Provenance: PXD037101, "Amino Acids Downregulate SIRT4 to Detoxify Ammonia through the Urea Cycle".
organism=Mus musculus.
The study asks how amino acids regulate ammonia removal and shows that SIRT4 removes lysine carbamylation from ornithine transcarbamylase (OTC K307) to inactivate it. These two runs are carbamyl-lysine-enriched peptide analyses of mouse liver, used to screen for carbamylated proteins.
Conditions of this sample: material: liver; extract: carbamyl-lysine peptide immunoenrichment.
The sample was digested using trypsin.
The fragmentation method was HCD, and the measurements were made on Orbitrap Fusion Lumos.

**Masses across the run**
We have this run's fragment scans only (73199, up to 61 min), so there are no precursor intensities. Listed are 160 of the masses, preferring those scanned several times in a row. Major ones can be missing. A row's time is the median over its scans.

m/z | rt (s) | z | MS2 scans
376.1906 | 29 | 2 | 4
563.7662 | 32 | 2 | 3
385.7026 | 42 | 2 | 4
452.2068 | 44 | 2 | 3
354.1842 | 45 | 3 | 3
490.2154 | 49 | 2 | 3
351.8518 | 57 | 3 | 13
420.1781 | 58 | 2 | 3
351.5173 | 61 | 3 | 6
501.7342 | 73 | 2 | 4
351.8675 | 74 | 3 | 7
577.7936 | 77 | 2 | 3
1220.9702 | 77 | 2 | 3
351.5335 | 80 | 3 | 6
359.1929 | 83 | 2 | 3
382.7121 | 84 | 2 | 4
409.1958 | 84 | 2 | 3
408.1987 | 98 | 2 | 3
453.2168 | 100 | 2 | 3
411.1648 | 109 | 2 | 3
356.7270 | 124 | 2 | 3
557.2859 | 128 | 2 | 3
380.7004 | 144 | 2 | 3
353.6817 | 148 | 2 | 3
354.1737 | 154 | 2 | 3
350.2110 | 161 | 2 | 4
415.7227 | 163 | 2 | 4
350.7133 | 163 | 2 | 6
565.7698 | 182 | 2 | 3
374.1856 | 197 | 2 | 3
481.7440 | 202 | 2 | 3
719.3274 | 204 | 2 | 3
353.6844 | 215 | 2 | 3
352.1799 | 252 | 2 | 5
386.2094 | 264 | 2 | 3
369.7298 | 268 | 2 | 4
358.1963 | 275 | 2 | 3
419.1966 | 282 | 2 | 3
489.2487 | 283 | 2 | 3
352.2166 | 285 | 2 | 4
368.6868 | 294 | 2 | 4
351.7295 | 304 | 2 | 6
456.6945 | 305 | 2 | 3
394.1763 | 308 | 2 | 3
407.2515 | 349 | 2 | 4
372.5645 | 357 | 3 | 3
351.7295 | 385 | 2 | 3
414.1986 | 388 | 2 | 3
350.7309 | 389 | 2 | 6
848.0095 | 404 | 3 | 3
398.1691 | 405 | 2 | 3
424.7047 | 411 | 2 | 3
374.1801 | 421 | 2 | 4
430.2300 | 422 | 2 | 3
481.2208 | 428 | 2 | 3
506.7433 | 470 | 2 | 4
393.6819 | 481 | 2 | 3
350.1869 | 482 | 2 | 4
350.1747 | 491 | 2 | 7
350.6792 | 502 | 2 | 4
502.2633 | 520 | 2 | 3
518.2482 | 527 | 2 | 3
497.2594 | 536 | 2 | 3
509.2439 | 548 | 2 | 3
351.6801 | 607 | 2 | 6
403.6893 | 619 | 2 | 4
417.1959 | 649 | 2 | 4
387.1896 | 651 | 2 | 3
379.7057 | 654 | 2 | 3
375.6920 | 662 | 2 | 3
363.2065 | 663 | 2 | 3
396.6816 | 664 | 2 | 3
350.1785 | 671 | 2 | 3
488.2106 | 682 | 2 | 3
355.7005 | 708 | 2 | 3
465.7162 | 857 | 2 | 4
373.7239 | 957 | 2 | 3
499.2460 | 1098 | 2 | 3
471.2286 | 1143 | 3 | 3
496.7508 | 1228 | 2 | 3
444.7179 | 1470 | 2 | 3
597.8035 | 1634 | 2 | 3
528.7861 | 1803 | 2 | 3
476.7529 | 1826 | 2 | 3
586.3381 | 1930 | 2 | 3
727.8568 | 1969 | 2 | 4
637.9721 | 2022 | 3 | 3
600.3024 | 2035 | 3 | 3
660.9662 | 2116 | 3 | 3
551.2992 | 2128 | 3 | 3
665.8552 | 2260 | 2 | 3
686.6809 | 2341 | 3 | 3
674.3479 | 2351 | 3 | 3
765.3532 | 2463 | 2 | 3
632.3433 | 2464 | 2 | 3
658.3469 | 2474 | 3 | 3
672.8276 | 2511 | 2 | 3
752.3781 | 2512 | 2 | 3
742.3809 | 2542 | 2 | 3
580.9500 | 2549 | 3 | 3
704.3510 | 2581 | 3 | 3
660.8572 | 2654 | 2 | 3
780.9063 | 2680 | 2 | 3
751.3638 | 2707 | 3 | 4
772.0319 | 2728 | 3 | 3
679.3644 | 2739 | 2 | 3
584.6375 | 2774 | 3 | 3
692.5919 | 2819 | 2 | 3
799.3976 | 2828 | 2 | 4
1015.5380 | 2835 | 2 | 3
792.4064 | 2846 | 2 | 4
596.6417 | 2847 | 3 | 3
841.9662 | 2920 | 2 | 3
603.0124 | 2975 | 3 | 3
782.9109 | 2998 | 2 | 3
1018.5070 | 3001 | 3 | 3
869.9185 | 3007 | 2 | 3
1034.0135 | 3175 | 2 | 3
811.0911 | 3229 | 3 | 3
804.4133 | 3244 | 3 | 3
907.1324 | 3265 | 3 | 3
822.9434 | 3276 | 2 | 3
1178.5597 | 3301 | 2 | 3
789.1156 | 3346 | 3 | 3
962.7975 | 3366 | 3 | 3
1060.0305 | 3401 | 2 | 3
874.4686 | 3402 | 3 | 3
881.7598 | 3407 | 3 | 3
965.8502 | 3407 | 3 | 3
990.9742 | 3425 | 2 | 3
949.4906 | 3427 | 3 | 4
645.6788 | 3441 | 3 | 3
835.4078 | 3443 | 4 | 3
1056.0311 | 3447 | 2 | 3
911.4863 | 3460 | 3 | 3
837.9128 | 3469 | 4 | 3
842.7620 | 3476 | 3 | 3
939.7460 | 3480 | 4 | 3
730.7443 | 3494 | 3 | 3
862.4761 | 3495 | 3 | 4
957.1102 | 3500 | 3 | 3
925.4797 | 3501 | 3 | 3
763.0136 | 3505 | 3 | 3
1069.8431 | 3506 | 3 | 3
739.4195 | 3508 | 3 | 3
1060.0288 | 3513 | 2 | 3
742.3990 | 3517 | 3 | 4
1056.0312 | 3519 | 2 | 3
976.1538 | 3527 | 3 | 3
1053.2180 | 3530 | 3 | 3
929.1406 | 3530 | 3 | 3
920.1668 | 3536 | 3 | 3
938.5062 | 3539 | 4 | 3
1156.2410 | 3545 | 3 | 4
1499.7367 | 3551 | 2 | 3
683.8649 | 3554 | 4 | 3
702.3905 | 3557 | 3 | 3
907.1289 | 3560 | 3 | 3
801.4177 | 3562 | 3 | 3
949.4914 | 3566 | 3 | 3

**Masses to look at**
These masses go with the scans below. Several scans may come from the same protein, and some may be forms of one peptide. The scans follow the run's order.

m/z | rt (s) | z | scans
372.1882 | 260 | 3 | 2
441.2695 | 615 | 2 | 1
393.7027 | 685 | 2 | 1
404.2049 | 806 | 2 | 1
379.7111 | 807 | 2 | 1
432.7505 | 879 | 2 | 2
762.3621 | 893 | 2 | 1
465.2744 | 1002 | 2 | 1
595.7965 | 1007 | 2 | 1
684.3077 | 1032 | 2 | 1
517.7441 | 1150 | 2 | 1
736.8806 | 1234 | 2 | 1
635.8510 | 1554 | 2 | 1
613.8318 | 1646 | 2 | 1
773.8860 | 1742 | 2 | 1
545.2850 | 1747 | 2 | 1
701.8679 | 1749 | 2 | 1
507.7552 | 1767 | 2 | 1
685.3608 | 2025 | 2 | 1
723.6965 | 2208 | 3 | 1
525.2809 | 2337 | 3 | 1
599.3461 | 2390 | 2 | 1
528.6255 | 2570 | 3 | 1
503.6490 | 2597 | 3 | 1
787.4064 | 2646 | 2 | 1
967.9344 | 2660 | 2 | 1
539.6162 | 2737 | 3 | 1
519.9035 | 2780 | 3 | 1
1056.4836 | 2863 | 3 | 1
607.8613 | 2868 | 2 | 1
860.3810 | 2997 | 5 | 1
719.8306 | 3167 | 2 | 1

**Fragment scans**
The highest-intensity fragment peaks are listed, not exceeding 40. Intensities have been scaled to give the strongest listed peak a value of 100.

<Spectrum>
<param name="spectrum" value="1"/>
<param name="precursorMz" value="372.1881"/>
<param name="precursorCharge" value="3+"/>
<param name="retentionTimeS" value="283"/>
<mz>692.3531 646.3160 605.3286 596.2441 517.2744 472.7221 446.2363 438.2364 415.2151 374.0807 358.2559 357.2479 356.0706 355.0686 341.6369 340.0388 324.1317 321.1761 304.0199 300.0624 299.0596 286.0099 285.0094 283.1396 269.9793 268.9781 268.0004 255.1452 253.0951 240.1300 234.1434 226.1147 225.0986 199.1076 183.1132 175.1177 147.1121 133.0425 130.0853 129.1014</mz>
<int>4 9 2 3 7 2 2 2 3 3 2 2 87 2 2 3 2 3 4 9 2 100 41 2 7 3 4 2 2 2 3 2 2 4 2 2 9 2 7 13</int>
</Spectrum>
Ion assignments:
129.1014 → y1-H2O
130.0853 → y1-NH3
147.1121 → y1
234.1434 → y2
321.1761 → y3
415.2151 → y8²⁺
472.7221 → y9²⁺
605.3286 → y6
692.3531 → y7
Ranking:
  VADHSGQVSSK [90%]

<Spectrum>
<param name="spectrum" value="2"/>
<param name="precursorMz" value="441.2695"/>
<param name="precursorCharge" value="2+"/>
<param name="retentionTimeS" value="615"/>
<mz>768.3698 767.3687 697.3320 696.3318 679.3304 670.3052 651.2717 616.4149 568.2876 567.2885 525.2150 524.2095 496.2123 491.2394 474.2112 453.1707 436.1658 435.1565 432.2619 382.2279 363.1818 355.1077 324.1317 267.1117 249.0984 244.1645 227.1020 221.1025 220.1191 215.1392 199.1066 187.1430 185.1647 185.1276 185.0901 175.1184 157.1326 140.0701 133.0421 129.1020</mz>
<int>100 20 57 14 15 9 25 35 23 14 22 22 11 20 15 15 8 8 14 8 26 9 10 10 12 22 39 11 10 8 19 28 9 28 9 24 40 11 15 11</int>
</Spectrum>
Ion assignments:
175.1184 → y1
249.0984 → b2-NH3
432.2619 → precursor-H2O²⁺
616.4149 → y5
Ranking:
  QHSLLKR [90%]

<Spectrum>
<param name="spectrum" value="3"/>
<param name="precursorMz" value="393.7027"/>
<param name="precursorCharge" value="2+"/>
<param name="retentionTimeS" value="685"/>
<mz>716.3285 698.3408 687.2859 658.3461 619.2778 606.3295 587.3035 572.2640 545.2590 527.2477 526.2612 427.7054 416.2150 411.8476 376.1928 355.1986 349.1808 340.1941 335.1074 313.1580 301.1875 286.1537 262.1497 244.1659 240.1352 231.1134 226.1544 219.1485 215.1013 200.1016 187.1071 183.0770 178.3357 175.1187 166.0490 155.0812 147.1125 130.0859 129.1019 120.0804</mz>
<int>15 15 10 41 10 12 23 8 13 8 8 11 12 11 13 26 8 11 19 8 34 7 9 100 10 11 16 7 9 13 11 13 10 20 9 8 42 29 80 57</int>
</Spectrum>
Ion assignments:
129.1019 → y1-H2O
130.0859 → y1-NH3
147.1125 → y1
183.0770 → b2-NH3
200.1016 → b2
226.1544 → y2-H2O
244.1659 → y2
349.1808 → y6-H2O²⁺
355.1986 → y3-H2O
587.3035 → y5
698.3408 → y6-NH3
Ranking:
  AQDVEPK [95%]

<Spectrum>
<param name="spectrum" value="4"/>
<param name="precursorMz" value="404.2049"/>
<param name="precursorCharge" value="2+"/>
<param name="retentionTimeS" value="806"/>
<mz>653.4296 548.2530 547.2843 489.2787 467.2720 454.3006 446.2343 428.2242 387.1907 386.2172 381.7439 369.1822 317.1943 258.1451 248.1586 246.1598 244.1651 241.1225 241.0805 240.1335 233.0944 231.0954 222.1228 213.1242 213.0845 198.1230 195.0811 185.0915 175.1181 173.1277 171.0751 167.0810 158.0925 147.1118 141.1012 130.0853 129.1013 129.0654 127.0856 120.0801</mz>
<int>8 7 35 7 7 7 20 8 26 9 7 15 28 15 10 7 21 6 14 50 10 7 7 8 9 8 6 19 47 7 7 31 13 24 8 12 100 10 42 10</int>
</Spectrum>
Ion assignments: none made
Ranking: unidentified

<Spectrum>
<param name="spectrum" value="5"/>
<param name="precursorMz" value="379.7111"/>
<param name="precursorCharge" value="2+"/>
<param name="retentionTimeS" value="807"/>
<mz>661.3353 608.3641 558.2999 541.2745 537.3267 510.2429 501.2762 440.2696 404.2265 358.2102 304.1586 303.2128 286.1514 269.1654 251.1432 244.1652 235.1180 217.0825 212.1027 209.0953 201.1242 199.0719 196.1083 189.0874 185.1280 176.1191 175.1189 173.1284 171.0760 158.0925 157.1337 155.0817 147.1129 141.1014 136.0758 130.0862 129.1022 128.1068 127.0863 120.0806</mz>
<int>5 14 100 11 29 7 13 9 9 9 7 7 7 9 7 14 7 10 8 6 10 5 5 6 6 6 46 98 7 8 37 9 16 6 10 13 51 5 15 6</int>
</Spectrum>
Ion assignments:
127.0863 → internal GP-CO
155.0817 → internal GP
158.0925 → y1-NH3
173.1284 → a2
175.1189 → y1
201.1242 → b2
251.1432 → y4²⁺
286.1514 → y2-NH3
404.2265 → y3
501.2762 → y4
541.2745 → y5-NH3
558.2999 → y5
Ranking:
  TVGPTQR [90%]

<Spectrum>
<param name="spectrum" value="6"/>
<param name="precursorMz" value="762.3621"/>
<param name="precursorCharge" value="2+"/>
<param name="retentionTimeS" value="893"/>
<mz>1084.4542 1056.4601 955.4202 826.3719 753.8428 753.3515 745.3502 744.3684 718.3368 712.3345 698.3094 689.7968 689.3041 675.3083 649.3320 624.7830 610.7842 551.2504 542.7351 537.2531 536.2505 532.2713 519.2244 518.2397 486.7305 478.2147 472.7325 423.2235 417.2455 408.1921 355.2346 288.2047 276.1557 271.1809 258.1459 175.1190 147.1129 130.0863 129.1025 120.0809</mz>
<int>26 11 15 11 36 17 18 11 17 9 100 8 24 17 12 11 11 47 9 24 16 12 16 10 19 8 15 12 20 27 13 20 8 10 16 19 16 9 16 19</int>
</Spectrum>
Ion assignments:
120.0809 → immonium F
129.1025 → y1-H2O
130.0863 → y1-NH3
147.1129 → y1
258.1459 → y2-H2O
276.1557 → y2
423.2235 → y3
478.2147 → b8-NH3²⁺
486.7305 → b8²⁺
542.7351 → b9-NH3²⁺
551.2504 → b9²⁺
624.7830 → b10²⁺
675.3083 → y11-H2O²⁺
689.3041 → b11²⁺
712.3345 → b6-NH3
753.3515 → precursor-H2O²⁺
753.8428 → precursor-NH3²⁺
826.3719 → b7-NH3
955.4202 → b8-NH3
Ranking:
  RRGETENEEFEK [90%]

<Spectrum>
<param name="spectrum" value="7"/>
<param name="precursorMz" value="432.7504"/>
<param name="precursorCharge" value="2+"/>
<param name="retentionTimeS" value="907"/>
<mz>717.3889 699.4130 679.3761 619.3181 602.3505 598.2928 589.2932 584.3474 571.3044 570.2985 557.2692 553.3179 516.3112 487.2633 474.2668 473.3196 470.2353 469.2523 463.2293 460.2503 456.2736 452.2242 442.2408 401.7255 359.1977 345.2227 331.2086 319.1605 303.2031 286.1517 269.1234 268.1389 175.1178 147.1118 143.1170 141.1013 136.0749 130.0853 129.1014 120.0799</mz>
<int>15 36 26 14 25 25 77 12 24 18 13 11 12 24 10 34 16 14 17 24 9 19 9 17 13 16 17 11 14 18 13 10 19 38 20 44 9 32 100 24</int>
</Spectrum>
Ion assignments:
129.1014 → y1-H2O
130.0853 → y1-NH3
136.0749 → immonium Y
147.1118 → y1
303.2031 → y3
463.2293 → b3
516.3112 → y5
619.3181 → b5
679.3761 → y6
Ranking:
  K(+57.02)YNVGVK [80%]
  (+57.02)-KYNVGVK [10%]

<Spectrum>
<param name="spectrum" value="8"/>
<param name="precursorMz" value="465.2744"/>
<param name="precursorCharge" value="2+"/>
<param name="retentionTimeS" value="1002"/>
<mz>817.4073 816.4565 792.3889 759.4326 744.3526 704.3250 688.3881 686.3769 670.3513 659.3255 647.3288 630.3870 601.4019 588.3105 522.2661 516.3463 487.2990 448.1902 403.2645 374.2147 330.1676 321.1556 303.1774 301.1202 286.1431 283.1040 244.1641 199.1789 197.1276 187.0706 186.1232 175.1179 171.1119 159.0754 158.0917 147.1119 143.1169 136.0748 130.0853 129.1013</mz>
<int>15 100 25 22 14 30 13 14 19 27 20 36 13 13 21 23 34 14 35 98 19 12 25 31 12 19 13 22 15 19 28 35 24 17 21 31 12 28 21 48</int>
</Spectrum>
Ion assignments:
129.1013 → y1-H2O
130.0853 → y1-NH3
143.1169 → a2
147.1119 → y1
171.1119 → b2
403.2645 → y3
516.3463 → y4
630.3870 → y5
759.4326 → y6
816.4565 → y7
Ranking:
  LGENLK(+57.02)AK [75%]

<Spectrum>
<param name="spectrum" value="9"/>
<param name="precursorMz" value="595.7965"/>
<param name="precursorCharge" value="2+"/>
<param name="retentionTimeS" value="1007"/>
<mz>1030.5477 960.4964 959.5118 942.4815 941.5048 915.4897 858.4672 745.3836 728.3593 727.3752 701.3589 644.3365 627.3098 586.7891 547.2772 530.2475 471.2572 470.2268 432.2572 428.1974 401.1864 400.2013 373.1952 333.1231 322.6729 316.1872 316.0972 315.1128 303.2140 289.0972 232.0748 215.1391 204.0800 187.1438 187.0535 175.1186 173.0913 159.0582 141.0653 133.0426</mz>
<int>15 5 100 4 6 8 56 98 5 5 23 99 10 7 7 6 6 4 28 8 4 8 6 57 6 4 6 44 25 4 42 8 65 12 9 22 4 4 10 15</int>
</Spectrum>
Ion assignments:
133.0426 → a1
173.0913 → internal AT
175.1186 → y1
187.1438 → internal TI-CO
204.0800 → a2
215.1391 → internal TI
232.0748 → b2
303.2140 → y2
315.1128 → b3-H2O
316.1872 → internal TIT
322.6729 → y5²⁺
333.1231 → b3
373.1952 → y6²⁺
428.1974 → b4-H2O
432.2572 → y3
470.2268 → internal PDEK
471.2572 → y8-H2O²⁺
547.2772 → y4
586.7891 → precursor-H2O²⁺
627.3098 → y5-NH3
644.3365 → y5
727.3752 → y6-H2O
728.3593 → y6-NH3
745.3836 → y6
858.4672 → y7
941.5048 → y8-H2O
942.4815 → y8-NH3
959.5118 → y8
1030.5477 → y9
Ranking:
  C(+57.02)ATITPDEKR [99%]

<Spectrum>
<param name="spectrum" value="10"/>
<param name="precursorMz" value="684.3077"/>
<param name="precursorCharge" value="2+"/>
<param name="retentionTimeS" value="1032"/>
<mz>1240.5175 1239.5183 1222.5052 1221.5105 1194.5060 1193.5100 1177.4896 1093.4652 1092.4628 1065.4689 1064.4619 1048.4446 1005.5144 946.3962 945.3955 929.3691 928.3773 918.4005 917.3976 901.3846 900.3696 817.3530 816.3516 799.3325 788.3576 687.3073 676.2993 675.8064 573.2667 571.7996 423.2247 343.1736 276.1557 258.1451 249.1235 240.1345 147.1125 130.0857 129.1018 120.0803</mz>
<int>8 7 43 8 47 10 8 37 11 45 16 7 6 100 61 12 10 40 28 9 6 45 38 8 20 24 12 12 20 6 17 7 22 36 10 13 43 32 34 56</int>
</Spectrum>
Compared with scan 6, the neutral mass is about 156.11 Da lighter. Shared peaks include scan 6's y1, y2 and y3.
Ion assignments:
120.0803 → immonium F
129.1018 → y1-H2O
130.0857 → y1-NH3
147.1125 → y1
258.1451 → y2-H2O
276.1557 → y2
343.1736 → b3
423.2247 → y3
573.2667 → b5
687.3073 → b6
788.3576 → a7
799.3325 → b7-NH3
816.3516 → b7
917.3976 → a8
945.3955 → b8
1064.4619 → a9
1092.4628 → b9
1193.5100 → y10-H2O
1221.5105 → b10
Ranking:
  RGETENEEFEK [99%]

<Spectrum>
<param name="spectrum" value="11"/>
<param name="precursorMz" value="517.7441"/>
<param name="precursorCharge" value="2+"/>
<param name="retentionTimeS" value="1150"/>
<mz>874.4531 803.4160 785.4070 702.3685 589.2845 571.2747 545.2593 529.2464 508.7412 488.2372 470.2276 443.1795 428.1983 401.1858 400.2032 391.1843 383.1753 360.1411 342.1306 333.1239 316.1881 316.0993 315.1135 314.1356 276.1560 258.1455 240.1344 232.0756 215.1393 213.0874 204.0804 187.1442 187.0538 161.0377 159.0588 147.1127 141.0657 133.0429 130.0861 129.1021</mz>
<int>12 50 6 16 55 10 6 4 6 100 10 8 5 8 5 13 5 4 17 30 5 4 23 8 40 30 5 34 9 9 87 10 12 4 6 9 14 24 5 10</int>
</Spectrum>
Compared with scan 9, this peptide measures about 156.10 Da lighter. Shared peaks include scan 9's b2 and b3. Shifted by that mass: that scan's y2 to 147.1127 (y1 here), y3 to 276.1560 (y2 here), y5 to 488.2372 (y4 here), y6 to 589.2845 (y5 here), y7 to 702.3685 (y6 here).
Ion assignments:
129.1021 → y1-H2O
130.0861 → y1-NH3
133.0429 → a1
147.1127 → y1
187.1442 → internal TI-CO
204.0804 → a2
213.0874 → internal PD
215.1393 → internal TI
232.0756 → b2
258.1455 → y2-H2O
276.1560 → y2
314.1356 → internal TPD
315.1135 → b3-H2O
316.1881 → internal TIT
333.1239 → b3
342.1306 → internal PDE
391.1843 → y3
428.1983 → b4-H2O
443.1795 → internal TPDE
470.2276 → y4-H2O
488.2372 → y4
508.7412 → precursor-H2O²⁺
529.2464 → b5-H2O
571.2747 → y5-H2O
589.2845 → y5
702.3685 → y6
785.4070 → y7-H2O
803.4160 → y7
874.4531 → y8
Ranking:
  C(+57.02)ATITPDEK [99%]

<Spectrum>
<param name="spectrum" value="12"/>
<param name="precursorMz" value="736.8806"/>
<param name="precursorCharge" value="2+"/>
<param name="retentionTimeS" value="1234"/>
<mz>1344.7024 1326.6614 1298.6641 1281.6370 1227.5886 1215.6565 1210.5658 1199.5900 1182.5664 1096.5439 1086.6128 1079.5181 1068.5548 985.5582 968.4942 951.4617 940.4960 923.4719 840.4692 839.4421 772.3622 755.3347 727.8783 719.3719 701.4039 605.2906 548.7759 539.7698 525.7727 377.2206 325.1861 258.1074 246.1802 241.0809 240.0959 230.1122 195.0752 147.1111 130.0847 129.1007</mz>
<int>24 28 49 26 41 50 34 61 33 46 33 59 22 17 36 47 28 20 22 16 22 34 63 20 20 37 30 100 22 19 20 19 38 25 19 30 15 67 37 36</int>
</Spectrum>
Ion assignments:
130.0847 → y1-NH3
147.1111 → y1
230.1122 → a2
240.0959 → b2-H2O
241.0809 → b2-NH3
246.1802 → y2
258.1074 → b2
325.1861 → internal PVQ
377.2206 → y3
539.7698 → b9-H2O²⁺
548.7759 → b9²⁺
605.2906 → b10-H2O²⁺
701.4039 → y6
727.8783 → precursor-H2O²⁺
755.3347 → b6-NH3
772.3622 → b6
840.4692 → y7-NH3
951.4617 → b8-NH3
968.4942 → b8
985.5582 → y8
1068.5548 → a9
1079.5181 → b9-NH3
1086.6128 → y9
1096.5439 → b9
1199.5900 → a10
1210.5658 → b10-NH3
1215.6565 → y10
1227.5886 → b10
1298.6641 → a11
1326.6614 → b11
1344.7024 → y11
Ranking:
  QEETQRPVQMVK [99%]

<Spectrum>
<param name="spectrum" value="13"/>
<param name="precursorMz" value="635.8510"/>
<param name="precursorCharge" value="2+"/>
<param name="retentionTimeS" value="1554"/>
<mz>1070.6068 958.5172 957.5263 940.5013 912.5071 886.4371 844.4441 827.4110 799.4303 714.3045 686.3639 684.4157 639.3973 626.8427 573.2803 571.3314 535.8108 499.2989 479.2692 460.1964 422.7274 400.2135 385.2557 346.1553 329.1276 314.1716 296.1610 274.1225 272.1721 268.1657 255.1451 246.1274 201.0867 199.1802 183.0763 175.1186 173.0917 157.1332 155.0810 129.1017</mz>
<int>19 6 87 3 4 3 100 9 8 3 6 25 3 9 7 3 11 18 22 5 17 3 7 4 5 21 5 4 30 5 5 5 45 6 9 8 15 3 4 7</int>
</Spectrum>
Ion assignments:
173.0917 → a2
175.1186 → y1
183.0763 → b2-H2O
201.0867 → b2
246.1274 → internal IC(+57.02)-CO
255.1451 → y2-NH3
272.1721 → y2
274.1225 → internal IC(+57.02)
296.1610 → b3-H2O
314.1716 → b3
346.1553 → internal C(+57.02)K(+57.02)
385.2557 → y3
422.7274 → y6²⁺
460.1964 → internal C(+57.02)K(+57.02)N
479.2692 → y7²⁺
499.2989 → y4
535.8108 → y8²⁺
571.3314 → y9²⁺
573.2803 → internal IC(+57.02)K(+57.02)N
626.8427 → precursor-H2O²⁺
684.4157 → y5
827.4110 → y6-NH3
844.4441 → y6
886.4371 → b7
940.5013 → y7-NH3
957.5263 → y7
1070.6068 → y8
Ranking:
  EAIIC(+57.02)K(+57.02)NIPR [90%]

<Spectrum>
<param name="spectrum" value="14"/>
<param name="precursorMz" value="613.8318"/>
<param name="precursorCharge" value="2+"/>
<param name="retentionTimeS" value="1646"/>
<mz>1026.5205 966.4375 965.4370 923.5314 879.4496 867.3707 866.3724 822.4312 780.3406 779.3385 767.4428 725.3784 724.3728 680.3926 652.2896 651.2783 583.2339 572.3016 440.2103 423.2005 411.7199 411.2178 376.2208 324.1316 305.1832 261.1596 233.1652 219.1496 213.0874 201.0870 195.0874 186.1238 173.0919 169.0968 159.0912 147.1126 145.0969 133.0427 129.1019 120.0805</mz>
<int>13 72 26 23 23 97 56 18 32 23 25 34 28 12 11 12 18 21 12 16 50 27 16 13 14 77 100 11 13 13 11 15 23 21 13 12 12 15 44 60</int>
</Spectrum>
Ion assignments:
129.1019 → y1-H2O
145.0969 → a2
147.1126 → y1
173.0919 → b2
767.4428 → y7
923.5314 → y9
Ranking:
  TAMGVSSVIHPK [65%]

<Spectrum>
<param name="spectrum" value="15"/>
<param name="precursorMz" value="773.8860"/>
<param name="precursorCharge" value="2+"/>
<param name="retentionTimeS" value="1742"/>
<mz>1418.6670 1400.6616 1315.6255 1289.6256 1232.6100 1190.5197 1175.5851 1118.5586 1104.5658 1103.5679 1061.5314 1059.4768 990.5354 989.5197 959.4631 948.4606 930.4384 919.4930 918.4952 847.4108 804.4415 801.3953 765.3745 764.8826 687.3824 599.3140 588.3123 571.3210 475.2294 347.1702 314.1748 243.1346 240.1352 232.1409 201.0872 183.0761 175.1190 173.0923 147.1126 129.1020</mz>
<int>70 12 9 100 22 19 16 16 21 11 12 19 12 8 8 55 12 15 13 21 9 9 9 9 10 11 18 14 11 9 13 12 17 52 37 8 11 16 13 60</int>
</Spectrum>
Ion assignments:
175.1190 → y1
232.1409 → y2
240.1352 → b2-H2O
347.1702 → y3
475.2294 → y4
571.3210 → a7
588.3123 → y5
599.3140 → b7
687.3824 → y6
764.8826 → precursor-H2O²⁺
765.3745 → precursor-NH3²⁺
847.4108 → y7
930.4384 → y8-H2O
948.4606 → y8
959.4631 → b10
1061.5314 → y9
1118.5586 → y10
1175.5851 → y11
1232.6100 → y12
1289.6256 → y13
1315.6255 → b13
1400.6616 → y14-H2O
1418.6670 → y14
Ranking:
  KEGGGGITC(+57.02)VLQDGR [99%]

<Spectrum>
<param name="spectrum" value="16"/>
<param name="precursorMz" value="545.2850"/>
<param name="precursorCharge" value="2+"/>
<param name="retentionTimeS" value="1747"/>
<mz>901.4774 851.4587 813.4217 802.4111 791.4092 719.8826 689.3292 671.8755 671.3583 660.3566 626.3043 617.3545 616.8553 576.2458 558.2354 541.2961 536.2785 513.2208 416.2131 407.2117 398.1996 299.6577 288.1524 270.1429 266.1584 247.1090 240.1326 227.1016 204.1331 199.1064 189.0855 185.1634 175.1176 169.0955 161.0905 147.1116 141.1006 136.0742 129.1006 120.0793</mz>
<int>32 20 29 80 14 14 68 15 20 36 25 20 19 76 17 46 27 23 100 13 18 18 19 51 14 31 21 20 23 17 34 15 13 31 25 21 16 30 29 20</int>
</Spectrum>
Ion assignments:
129.1006 → y1-H2O
147.1116 → y1
161.0905 → a2
189.0855 → b2
204.1331 → y2
270.1429 → b3-H2O
288.1524 → b3
398.1996 → y4-H2O
416.2131 → y4
536.2785 → precursor-H2O²⁺
558.2354 → y5-H2O
576.2458 → y5
689.3292 → y6
802.4111 → y7
901.4774 → y8
Ranking:
  TSVLIC(+57.02)PDGK [99%]

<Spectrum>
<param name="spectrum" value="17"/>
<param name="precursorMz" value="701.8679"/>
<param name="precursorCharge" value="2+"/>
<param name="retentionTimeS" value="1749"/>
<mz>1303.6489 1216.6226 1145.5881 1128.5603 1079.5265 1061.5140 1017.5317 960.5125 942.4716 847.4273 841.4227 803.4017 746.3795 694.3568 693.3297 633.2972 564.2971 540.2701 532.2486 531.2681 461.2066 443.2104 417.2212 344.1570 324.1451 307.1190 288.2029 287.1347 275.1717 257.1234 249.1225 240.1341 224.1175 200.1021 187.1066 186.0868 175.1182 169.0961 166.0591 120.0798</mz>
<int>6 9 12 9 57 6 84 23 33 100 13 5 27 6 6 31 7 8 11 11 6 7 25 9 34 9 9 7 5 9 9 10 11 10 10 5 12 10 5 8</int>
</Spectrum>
Ion assignments:
169.0961 → b2-H2O
175.1182 → y1
186.0868 → internal QG
187.1066 → b2
200.1021 → internal AQ
240.1341 → b3-H2O
257.1234 → internal AQG
287.1347 → internal SAQ
344.1570 → internal SAQG
417.2212 → y3
532.2486 → y4
564.2971 → y10-H2O²⁺
633.2972 → y5
746.3795 → y6
847.4273 → y7
960.5125 → y8
1017.5317 → y9
1128.5603 → y10-NH3
1145.5881 → y10
1216.6226 → y11
1303.6489 → y12
Ranking:
  VSAQGITLTDNQR [99%]

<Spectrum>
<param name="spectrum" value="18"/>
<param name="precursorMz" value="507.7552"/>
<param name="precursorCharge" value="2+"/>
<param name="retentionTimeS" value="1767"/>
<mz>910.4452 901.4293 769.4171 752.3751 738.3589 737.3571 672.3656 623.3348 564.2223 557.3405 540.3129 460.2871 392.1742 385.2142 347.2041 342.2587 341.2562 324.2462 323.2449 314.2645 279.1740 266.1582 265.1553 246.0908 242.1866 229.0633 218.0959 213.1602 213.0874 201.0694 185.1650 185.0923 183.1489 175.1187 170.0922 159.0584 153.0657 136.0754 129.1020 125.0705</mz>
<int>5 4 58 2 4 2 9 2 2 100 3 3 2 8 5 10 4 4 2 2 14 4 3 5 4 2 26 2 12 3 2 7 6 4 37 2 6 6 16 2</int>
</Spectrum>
Ion assignments:
175.1187 → y1
185.0923 → internal PD-CO
213.0874 → internal PD
218.0959 → a2
229.0633 → b2-NH3
246.0908 → b2
279.1740 → y5²⁺
347.2041 → y3
385.2142 → y7²⁺
460.2871 → y4
540.3129 → y5-NH3
557.3405 → y5
672.3656 → y6
769.4171 → y7
Ranking:
  NMPDPITAR [99%]

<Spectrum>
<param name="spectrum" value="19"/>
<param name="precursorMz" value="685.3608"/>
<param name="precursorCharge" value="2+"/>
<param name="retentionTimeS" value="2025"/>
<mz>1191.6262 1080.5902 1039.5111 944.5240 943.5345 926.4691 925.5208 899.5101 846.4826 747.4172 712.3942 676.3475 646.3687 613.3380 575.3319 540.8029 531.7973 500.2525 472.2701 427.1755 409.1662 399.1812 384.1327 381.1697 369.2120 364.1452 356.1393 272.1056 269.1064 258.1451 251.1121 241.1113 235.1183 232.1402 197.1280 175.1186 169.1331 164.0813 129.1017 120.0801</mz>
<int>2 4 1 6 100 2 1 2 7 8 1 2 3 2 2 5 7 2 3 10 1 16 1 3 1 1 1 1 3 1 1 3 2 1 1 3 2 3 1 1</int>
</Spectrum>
Ion assignments:
169.1331 → internal PV-CO
175.1186 → y1
197.1280 → internal PV
232.1402 → y2
235.1183 → internal HP
241.1113 → internal MH-CO
269.1064 → internal MH
272.1056 → b3-H2O
356.1393 → internal SMH
369.2120 → internal PVTA
399.1812 → a4
409.1662 → b4-H2O
427.1755 → b4
472.2701 → y9²⁺
500.2525 → internal PVTAM
531.7973 → y10-H2O²⁺
540.8029 → y10²⁺
575.3319 → y5
613.3380 → internal PVTAML
646.3687 → y6
676.3475 → precursor-H2O²⁺
747.4172 → y7
846.4826 → y8
925.5208 → y9-H2O
943.5345 → y9
1039.5111 → b10
1080.5902 → y10
Ranking:
  ASMHPVTAMLVGR [99%]

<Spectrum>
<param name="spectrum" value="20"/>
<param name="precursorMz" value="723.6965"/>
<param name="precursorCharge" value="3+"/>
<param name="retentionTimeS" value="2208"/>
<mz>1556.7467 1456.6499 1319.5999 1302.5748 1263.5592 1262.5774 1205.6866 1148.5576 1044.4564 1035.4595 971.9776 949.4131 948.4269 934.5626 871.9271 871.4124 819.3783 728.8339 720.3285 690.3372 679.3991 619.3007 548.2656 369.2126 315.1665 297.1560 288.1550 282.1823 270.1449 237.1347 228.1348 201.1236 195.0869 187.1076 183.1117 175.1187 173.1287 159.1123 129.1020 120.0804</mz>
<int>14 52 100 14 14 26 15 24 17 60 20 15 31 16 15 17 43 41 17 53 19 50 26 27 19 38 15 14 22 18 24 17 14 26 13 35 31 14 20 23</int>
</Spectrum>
Ion assignments:
159.1123 → internal VS-CO
173.1287 → internal SI-CO
175.1187 → y1
183.1117 → internal SI-H2O
187.1076 → internal VS
195.0869 → internal HG
201.1236 → internal SI
228.1348 → b3
237.1347 → internal VH
270.1449 → internal SIS-H2O
288.1550 → internal SIS
297.1560 → b4-H2O
315.1665 → b4
548.2656 → y4
619.3007 → y5
690.3372 → y6
720.3285 → y13-NH3²⁺
728.8339 → y13²⁺
819.3783 → y7
871.4124 → y16²⁺
948.4269 → y8
1035.4595 → y9
1262.5774 → y11
1302.5748 → y12-NH3
1319.5999 → y12
1456.6499 → y13
Ranking:
  AGVSISVVHGNLSEEAANQMR [99%]

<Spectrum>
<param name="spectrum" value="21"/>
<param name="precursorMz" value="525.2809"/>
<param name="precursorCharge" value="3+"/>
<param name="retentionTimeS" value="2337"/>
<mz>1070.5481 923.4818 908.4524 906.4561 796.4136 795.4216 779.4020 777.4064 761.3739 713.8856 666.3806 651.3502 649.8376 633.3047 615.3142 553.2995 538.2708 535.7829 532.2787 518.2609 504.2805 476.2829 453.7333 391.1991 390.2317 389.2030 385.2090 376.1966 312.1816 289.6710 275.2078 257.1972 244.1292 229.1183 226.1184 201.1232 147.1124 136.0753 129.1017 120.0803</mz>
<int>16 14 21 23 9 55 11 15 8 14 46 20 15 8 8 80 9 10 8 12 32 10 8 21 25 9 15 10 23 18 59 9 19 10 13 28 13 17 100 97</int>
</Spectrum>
Ion assignments:
120.0803 → immonium F
129.1017 → y1-H2O
136.0753 → immonium Y
147.1124 → y1
201.1232 → internal DI-CO
229.1183 → internal DI
244.1292 → b4-NH3²⁺
257.1972 → y2-H2O
275.2078 → y2
389.2030 → y6-H2O²⁺
390.2317 → y3
391.1991 → b3
453.7333 → y7-NH3²⁺
476.2829 → a4
504.2805 → b4
518.2609 → internal IFQE
535.7829 → y8²⁺
553.2995 → y4
649.8376 → y10²⁺
651.3502 → b5
666.3806 → y5
713.8856 → y11²⁺
777.4064 → y6-H2O
779.4020 → b6
795.4216 → y6
906.4561 → y7-NH3
908.4524 → b7
923.4818 → y7
1070.5481 → y8
Ranking:
  FKDIFQEIYDKK [99%]

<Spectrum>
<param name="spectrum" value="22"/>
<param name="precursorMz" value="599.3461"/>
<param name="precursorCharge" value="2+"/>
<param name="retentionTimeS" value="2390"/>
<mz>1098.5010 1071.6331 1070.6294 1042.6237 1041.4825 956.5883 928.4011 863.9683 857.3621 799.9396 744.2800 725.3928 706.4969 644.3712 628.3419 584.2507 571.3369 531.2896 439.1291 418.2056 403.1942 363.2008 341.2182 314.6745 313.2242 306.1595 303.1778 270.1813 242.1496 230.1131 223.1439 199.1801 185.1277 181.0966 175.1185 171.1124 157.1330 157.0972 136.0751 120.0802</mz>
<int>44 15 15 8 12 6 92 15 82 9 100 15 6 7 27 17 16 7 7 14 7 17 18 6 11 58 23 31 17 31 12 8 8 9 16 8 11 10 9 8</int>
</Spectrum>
Ion assignments: none made
Ranking: no peptide assigned
Seems to contain ions of: VGLAIC(+57.02)YDMR, charge 2, m/z 599.29; its peaks: b2 157.0972, y1 175.1185, b3 270.1813, y2 306.1595, b4 341.2182, y4 584.2507, y5 744.2800, y6 857.3621, y7 928.4011, y8 1041.4825, y9 1098.5010

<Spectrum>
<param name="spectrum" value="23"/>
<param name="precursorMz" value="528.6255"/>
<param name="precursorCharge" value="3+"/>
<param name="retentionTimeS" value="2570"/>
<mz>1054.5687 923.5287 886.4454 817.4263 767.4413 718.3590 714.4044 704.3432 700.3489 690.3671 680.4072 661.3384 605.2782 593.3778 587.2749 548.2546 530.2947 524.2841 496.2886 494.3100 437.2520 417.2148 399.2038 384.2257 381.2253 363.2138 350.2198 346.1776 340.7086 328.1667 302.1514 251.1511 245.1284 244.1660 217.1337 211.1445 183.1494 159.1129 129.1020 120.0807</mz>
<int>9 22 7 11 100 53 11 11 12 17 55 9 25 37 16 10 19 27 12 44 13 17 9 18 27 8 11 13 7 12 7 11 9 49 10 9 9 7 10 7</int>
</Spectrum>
Ion assignments:
120.0807 → immonium F
129.1020 → y1-H2O
183.1494 → a2
211.1445 → b2
217.1337 → internal PF-CO
244.1660 → y2
245.1284 → internal PF
251.1511 → internal IH
328.1667 → internal PFT-H2O
340.7086 → y6²⁺
346.1776 → internal PFT
350.2198 → internal VIH
363.2138 → y3-H2O
381.2253 → y3
384.2257 → y7²⁺
417.2148 → internal PFTA
437.2520 → internal SVIH
494.3100 → y4
530.2947 → b5
548.2546 → internal PFTAM
593.3778 → y5
605.2782 → internal PFTAMG
661.3384 → b6
680.4072 → y6
690.3671 → a7
700.3489 → b7-H2O
718.3590 → b7
767.4413 → y7
817.4263 → b8
886.4454 → b9-H2O
923.5287 → y9
1054.5687 → y10
Ranking:
  LPFTAMGVSSVIHPK [99%]

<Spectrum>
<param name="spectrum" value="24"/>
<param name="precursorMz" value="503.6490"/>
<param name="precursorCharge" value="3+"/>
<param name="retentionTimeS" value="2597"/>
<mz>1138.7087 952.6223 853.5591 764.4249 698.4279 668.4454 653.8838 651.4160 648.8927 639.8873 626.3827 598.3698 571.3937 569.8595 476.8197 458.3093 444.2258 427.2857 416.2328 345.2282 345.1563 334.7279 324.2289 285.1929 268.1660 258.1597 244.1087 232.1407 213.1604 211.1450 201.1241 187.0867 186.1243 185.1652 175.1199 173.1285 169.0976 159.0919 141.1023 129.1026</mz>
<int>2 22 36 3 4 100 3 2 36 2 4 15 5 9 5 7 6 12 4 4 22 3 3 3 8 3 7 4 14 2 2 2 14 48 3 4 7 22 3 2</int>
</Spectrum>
Ion assignments:
159.0919 → immonium W
173.1285 → internal VT-CO
175.1199 → y1
185.1652 → a2
201.1241 → internal VT
211.1450 → internal PI
213.1604 → b2
232.1407 → y2
244.1087 → internal GW
285.1929 → internal VK(+57.02)
324.2289 → internal PII
334.7279 → y6²⁺
345.1563 → internal TGW
345.2282 → y3
427.2857 → y7²⁺
444.2258 → internal VTGW
458.3093 → y4
476.8197 → y8²⁺
569.8595 → y9²⁺
571.3937 → y5
598.3698 → y10²⁺
639.8873 → y11-H2O²⁺
648.8927 → y11²⁺
651.4160 → y6-NH3
668.4454 → y6
698.4279 → y12²⁺
853.5591 → y7
952.6223 → y8
1138.7087 → y9
Ranking:
  LVTGWVK(+57.02)PIIIGR [90%]

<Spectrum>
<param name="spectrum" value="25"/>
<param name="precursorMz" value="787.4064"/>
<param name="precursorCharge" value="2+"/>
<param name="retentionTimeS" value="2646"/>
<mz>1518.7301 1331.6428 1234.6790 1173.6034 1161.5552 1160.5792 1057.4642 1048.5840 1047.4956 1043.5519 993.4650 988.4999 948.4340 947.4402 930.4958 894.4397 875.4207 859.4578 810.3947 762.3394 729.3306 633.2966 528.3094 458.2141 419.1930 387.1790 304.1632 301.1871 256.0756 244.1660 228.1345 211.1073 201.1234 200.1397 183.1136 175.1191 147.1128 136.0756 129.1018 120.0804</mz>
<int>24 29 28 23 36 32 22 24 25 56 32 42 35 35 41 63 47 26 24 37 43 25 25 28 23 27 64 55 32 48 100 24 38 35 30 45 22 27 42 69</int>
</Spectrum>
Ion assignments:
120.0804 → immonium F
129.1018 → y1-H2O
147.1128 → y1
244.1660 → y2
301.1871 → y3
528.3094 → y5
729.3306 → b7
947.4402 → b9
Ranking:
  M(+15.99)T(-18.01)ALAQDFAVNLGPK [20%]
  M(+15.99)TALAQD(-18.01)FAVNLGPK [15%]

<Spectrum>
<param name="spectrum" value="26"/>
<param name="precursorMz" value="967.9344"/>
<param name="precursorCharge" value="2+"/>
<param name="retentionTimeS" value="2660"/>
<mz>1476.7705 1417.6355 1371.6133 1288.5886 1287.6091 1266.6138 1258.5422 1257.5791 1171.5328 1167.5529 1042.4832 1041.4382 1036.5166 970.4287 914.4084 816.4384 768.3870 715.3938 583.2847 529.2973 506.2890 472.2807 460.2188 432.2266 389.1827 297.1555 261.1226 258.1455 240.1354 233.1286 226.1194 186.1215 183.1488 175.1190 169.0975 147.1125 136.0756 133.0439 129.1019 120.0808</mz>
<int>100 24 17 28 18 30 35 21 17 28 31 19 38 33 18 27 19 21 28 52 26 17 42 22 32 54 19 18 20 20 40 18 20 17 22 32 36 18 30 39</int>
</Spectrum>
Ion assignments:
120.0808 → immonium F
129.1019 → y1-H2O
133.0439 → immonium C(cam)
147.1125 → y1
240.1354 → b3-H2O
258.1455 → b3
261.1226 → y2-NH3
583.2847 → y5
970.4287 → y10
Ranking:
  LGSFC(+57.02)LSEAGAGSDSFAMK [60%]

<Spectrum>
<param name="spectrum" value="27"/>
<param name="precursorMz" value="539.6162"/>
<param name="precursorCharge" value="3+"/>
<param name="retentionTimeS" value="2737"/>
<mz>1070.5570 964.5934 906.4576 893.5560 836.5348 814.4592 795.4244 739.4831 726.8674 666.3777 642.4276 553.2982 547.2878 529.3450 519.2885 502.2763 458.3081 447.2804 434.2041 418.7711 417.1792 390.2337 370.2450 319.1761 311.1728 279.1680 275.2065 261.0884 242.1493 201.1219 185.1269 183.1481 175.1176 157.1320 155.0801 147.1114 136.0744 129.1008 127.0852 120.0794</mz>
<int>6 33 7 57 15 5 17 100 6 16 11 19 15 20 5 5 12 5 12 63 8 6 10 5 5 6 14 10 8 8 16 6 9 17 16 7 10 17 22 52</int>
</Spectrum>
Against scan 21, the neutral mass is about 43.01 Da heavier. The peaks in common include that scan's y1, y2, y3, y4, y5, y6 and y8. Moved by the same mass: that scan's b3 to 434.2041, b4 to 547.2878.
Ion assignments:
120.0794 → immonium F
129.1008 → y1-H2O
136.0744 → immonium Y
147.1114 → y1
275.2065 → y2
319.1761 → b2
390.2337 → y3
417.1792 → b3-NH3
434.2041 → b3
519.2885 → a4
547.2878 → b4
553.2982 → y4
666.3777 → y5
726.8674 → b11-H2O²⁺
795.4244 → y6
906.4576 → y7-NH3
1070.5570 → y8
Ranking:
  (+43.01)-FKDIFQEIYDKK [60%]
  FK(+43.01)DIFQEIYDKK [30%]

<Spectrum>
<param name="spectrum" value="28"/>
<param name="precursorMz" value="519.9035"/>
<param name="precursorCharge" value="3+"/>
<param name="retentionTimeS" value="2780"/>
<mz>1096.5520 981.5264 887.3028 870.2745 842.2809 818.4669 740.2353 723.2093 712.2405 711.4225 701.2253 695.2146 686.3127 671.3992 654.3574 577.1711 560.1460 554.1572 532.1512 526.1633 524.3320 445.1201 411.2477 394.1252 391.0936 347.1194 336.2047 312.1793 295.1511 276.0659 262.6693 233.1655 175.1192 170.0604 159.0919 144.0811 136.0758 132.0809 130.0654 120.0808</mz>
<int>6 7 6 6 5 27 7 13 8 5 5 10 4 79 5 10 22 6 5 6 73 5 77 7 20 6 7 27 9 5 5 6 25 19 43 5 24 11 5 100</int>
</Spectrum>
Ion assignments:
120.0808 → immonium F
136.0758 → immonium Y
159.0919 → immonium W
175.1192 → y1
262.6693 → y4²⁺
276.0659 → internal C(+57.02)D
295.1511 → y2-NH3
312.1793 → y2
336.2047 → y5²⁺
347.1194 → b2
391.0936 → internal C(+57.02)DD
394.1252 → internal DDY
411.2477 → y3
524.3320 → y4
554.1572 → internal C(+57.02)DDY
577.1711 → b4
671.3992 → y5
686.3127 → y10²⁺
712.2405 → a5
740.2353 → b5
818.4669 → y6
887.3028 → b6
981.5264 → y7
1096.5520 → y8
Ranking:
  WC(+57.02)DDYFFIVHR [99%]

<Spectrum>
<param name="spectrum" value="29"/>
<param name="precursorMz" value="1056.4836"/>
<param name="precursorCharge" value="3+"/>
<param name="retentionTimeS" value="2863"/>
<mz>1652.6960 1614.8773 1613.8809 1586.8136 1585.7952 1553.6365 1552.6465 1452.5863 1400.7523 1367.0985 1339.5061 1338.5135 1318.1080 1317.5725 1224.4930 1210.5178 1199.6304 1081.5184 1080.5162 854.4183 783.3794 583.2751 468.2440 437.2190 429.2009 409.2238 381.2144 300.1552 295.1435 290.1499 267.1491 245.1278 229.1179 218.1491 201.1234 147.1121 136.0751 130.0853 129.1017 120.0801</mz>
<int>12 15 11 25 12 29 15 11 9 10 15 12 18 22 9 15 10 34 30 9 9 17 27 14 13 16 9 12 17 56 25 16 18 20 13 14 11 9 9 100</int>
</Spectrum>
Ion assignments:
120.0801 → immonium F
129.1017 → y1-H2O
130.0853 → y1-NH3
136.0751 → immonium Y
147.1121 → y1
201.1234 → y2-NH3
218.1491 → y2
229.1179 → internal LD
267.1491 → internal FF-CO
290.1499 → b3
295.1435 → internal FF
381.2144 → y3
409.2238 → a4
437.2190 → b4
468.2440 → y4
583.2751 → y5
783.3794 → y7
854.4183 → y8
1080.5162 → y10
1081.5184 → b10
Ranking:
  AAFFVTLDESEQGYREEDPEASIDSYAK [90%]

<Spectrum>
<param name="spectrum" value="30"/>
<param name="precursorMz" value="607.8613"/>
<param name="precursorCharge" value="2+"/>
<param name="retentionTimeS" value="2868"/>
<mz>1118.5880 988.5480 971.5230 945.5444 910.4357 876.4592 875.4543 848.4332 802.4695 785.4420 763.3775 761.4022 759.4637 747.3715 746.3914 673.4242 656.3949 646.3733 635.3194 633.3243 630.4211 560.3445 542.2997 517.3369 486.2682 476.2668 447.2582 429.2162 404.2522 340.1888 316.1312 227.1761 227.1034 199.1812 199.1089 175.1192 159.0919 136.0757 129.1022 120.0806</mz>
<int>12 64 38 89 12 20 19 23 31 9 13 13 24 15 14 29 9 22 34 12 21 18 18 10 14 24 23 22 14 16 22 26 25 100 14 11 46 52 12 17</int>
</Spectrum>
Ion assignments:
129.1022 → y1-H2O
159.0919 → immonium W
199.1812 → a2
227.1761 → b2
316.1312 → internal WE
429.2162 → internal IWE
447.2582 → y3
486.2682 → y7-NH3²⁺
542.2997 → b4
560.3445 → y4
656.3949 → y5-NH3
673.4242 → y5
785.4420 → y6-NH3
802.4695 → y6
971.5230 → y7-NH3
988.5480 → y7
Ranking:
  IIWELIK(+43.01)EK [85%]

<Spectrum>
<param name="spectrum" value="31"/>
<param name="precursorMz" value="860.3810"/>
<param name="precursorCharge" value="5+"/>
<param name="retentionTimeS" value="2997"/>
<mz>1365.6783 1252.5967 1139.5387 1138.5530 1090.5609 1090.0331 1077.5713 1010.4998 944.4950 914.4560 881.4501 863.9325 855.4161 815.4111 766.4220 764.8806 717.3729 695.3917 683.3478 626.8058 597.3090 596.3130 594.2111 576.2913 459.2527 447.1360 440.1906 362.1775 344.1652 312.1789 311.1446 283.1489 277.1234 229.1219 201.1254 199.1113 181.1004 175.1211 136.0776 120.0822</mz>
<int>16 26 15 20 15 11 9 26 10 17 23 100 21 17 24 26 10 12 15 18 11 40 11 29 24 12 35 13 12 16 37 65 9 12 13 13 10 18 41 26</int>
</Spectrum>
Ion assignments:
120.0822 → immonium F
136.0776 → immonium Y
175.1211 → y1
181.1004 → internal TP-H2O
199.1113 → internal TP
201.1254 → internal EV-CO
229.1219 → internal EV
277.1234 → internal FE
283.1489 → a2
311.1446 → b2
312.1789 → y2
344.1652 → internal PTY-H2O
362.1775 → internal PTY
440.1906 → b3
459.2527 → y3
576.2913 → y14³⁺
596.3130 → y4
626.8058 → y10²⁺
683.3478 → y11²⁺
695.3917 → y5
764.8806 → y12²⁺
766.4220 → y6
815.4111 → y13²⁺
855.4161 → y14-NH3²⁺
863.9325 → y14²⁺
881.4501 → y7
914.4560 → y15²⁺
1010.4998 → y8
1138.5530 → y9
1252.5967 → y10
1365.6783 → y11
Ranking:
  YFEVEEADGNTHWWFGGGC(+57.02)DLTPTYLNQEDAVHFHR [90%]

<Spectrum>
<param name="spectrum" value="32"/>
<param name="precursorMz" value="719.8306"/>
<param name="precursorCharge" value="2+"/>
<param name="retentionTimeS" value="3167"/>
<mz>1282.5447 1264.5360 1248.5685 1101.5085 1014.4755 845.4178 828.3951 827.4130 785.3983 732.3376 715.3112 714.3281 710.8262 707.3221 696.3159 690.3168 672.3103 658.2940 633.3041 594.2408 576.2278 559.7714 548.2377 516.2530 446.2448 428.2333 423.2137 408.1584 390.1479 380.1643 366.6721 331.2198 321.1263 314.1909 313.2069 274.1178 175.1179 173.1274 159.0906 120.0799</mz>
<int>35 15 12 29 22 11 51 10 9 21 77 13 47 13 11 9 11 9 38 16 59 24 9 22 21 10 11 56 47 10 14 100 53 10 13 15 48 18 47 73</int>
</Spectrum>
Ion assignments:
120.0799 → immonium F
159.0906 → immonium W
175.1179 → y1
274.1178 → internal SW
313.2069 → y2-H2O
314.1909 → y2-NH3
321.1263 → b2
331.2198 → y2
366.6721 → y6²⁺
380.1643 → a3
390.1479 → b3-H2O
408.1584 → b3
423.2137 → y7²⁺
428.2333 → y3-H2O
446.2448 → y3
516.2530 → y8²⁺
559.7714 → y9²⁺
576.2278 → b4-H2O
594.2408 → b4
633.3041 → y10²⁺
658.2940 → y5-NH3
707.3221 → b5
710.8262 → precursor-H2O²⁺
714.3281 → y6-H2O
715.3112 → y6-NH3
732.3376 → y6
827.4130 → y7-H2O
828.3951 → y7-NH3
845.4178 → y7
1014.4755 → y8-NH3
1101.5085 → y9-NH3
1248.5685 → y10-NH3
1264.5360 → b10
Ranking:
  (+42.01)-MFSWLGNDDRR [99%]

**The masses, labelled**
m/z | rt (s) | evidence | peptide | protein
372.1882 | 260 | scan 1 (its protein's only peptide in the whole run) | VADHSGQVSSK | Commd6 (rests on one peptide)
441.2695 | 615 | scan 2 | QHSLLKR | Rps15
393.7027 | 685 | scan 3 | AQDVEPK | Tns1
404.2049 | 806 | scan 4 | no label | -
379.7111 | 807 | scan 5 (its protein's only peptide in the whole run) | TVGPTQR | Yipf3 (rests on one peptide)
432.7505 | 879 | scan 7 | K(+57.02)YNVGVK (site uncertain) | Idh1
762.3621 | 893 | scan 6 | RRGETENEEFEK | Cald1
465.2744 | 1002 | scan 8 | LGENLK(+57.02)AK (uncertain) | Idh1, if the peptide is right
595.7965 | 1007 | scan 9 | C(+57.02)ATITPDEKR | Idh1
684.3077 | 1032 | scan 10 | RGETENEEFEK | Cald1
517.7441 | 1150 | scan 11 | C(+57.02)ATITPDEK | Idh1
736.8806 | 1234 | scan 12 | QEETQRPVQMVK | Ehd3
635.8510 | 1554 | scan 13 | EAIIC(+57.02)K(+57.02)NIPR | Idh1
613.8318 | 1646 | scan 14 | TAMGVSSVIHPK (uncertain) | Cpox, if the peptide is right
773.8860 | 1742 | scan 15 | KEGGGGITC(+57.02)VLQDGR | Cpox
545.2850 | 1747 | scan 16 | TSVLIC(+57.02)PDGK | Idh1
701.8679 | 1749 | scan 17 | VSAQGITLTDNQR | Tns1 (or a close relative)
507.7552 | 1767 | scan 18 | NMPDPITAR | Rbbp9
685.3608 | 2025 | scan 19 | ASMHPVTAMLVGR | Lta4h
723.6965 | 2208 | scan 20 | AGVSISVVHGNLSEEAANQMR | Cpox
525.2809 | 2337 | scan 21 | FKDIFQEIYDKK | Idh1
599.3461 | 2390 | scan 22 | no label | -
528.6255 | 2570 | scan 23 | LPFTAMGVSSVIHPK | Cpox
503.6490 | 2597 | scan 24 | LVTGWVK(+57.02)PIIIGR | Idh1
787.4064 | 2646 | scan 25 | M(+15.99)T(-18.01)ALAQDFAVNLGPK (only a guess) | Cpt1a, if the peptide is right
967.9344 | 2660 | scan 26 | LGSFC(+57.02)LSEAGAGSDSFAMK (uncertain) | Acadsb, if the peptide is right
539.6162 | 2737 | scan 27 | (+43.01)-FKDIFQEIYDKK (site uncertain) | Idh1
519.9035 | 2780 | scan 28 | WC(+57.02)DDYFFIVHR | Cpox
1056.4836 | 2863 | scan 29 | AAFFVTLDESEQGYREEDPEASIDSYAK | Cpt1a
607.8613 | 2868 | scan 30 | IIWELIK(+43.01)EK | Idh1
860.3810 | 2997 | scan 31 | YFEVEEADGNTHWWFGGGC(+57.02)DLTPTYLNQEDAVHFHR | Cpox
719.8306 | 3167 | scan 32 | (+42.01)-MFSWLGNDDRR | Ehd3

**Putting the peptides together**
- Scans 3 and 17: 2 peptides of Tensin-1 (Tns1, E9Q0S6). These scans cover residues 1194-1200 and 1794-1806 of its 1888 residues. 1 of the peptides could also come from a close relative.
- Scans 6 and 10: 2 peptides of Caldesmon 1 (Cald1, E9QA16). These scans cover residues 286-297 of its 536 residues.
- Scans 7, 9, 11, 13, 16, 21, 24, 27 and 30: 8 peptides of Isocitrate dehydrogenase [NADP] cytoplasmic (Idh1, O88844). These scans cover residues 21-29, 66-82, 110-132, 223-234 and 292-301 of its 414 residues. Scan 8 may belong here too.
- Scans 12 and 32: 2 peptides of EH domain-containing protein 3 (Ehd3, Q9QXY6). These scans cover residues 1-11 and 399-410 of its 535 residues.
- Scans 15, 20, 23, 28 and 31: 5 peptides of Oxygen-dependent coproporphyrinogen-III oxidase, mitochondrial (Cpox, P36552). These scans cover residues 173-187, 192-212, 225-239, 252-287 and 307-317 of its 443 residues. Scan 14 may belong here too.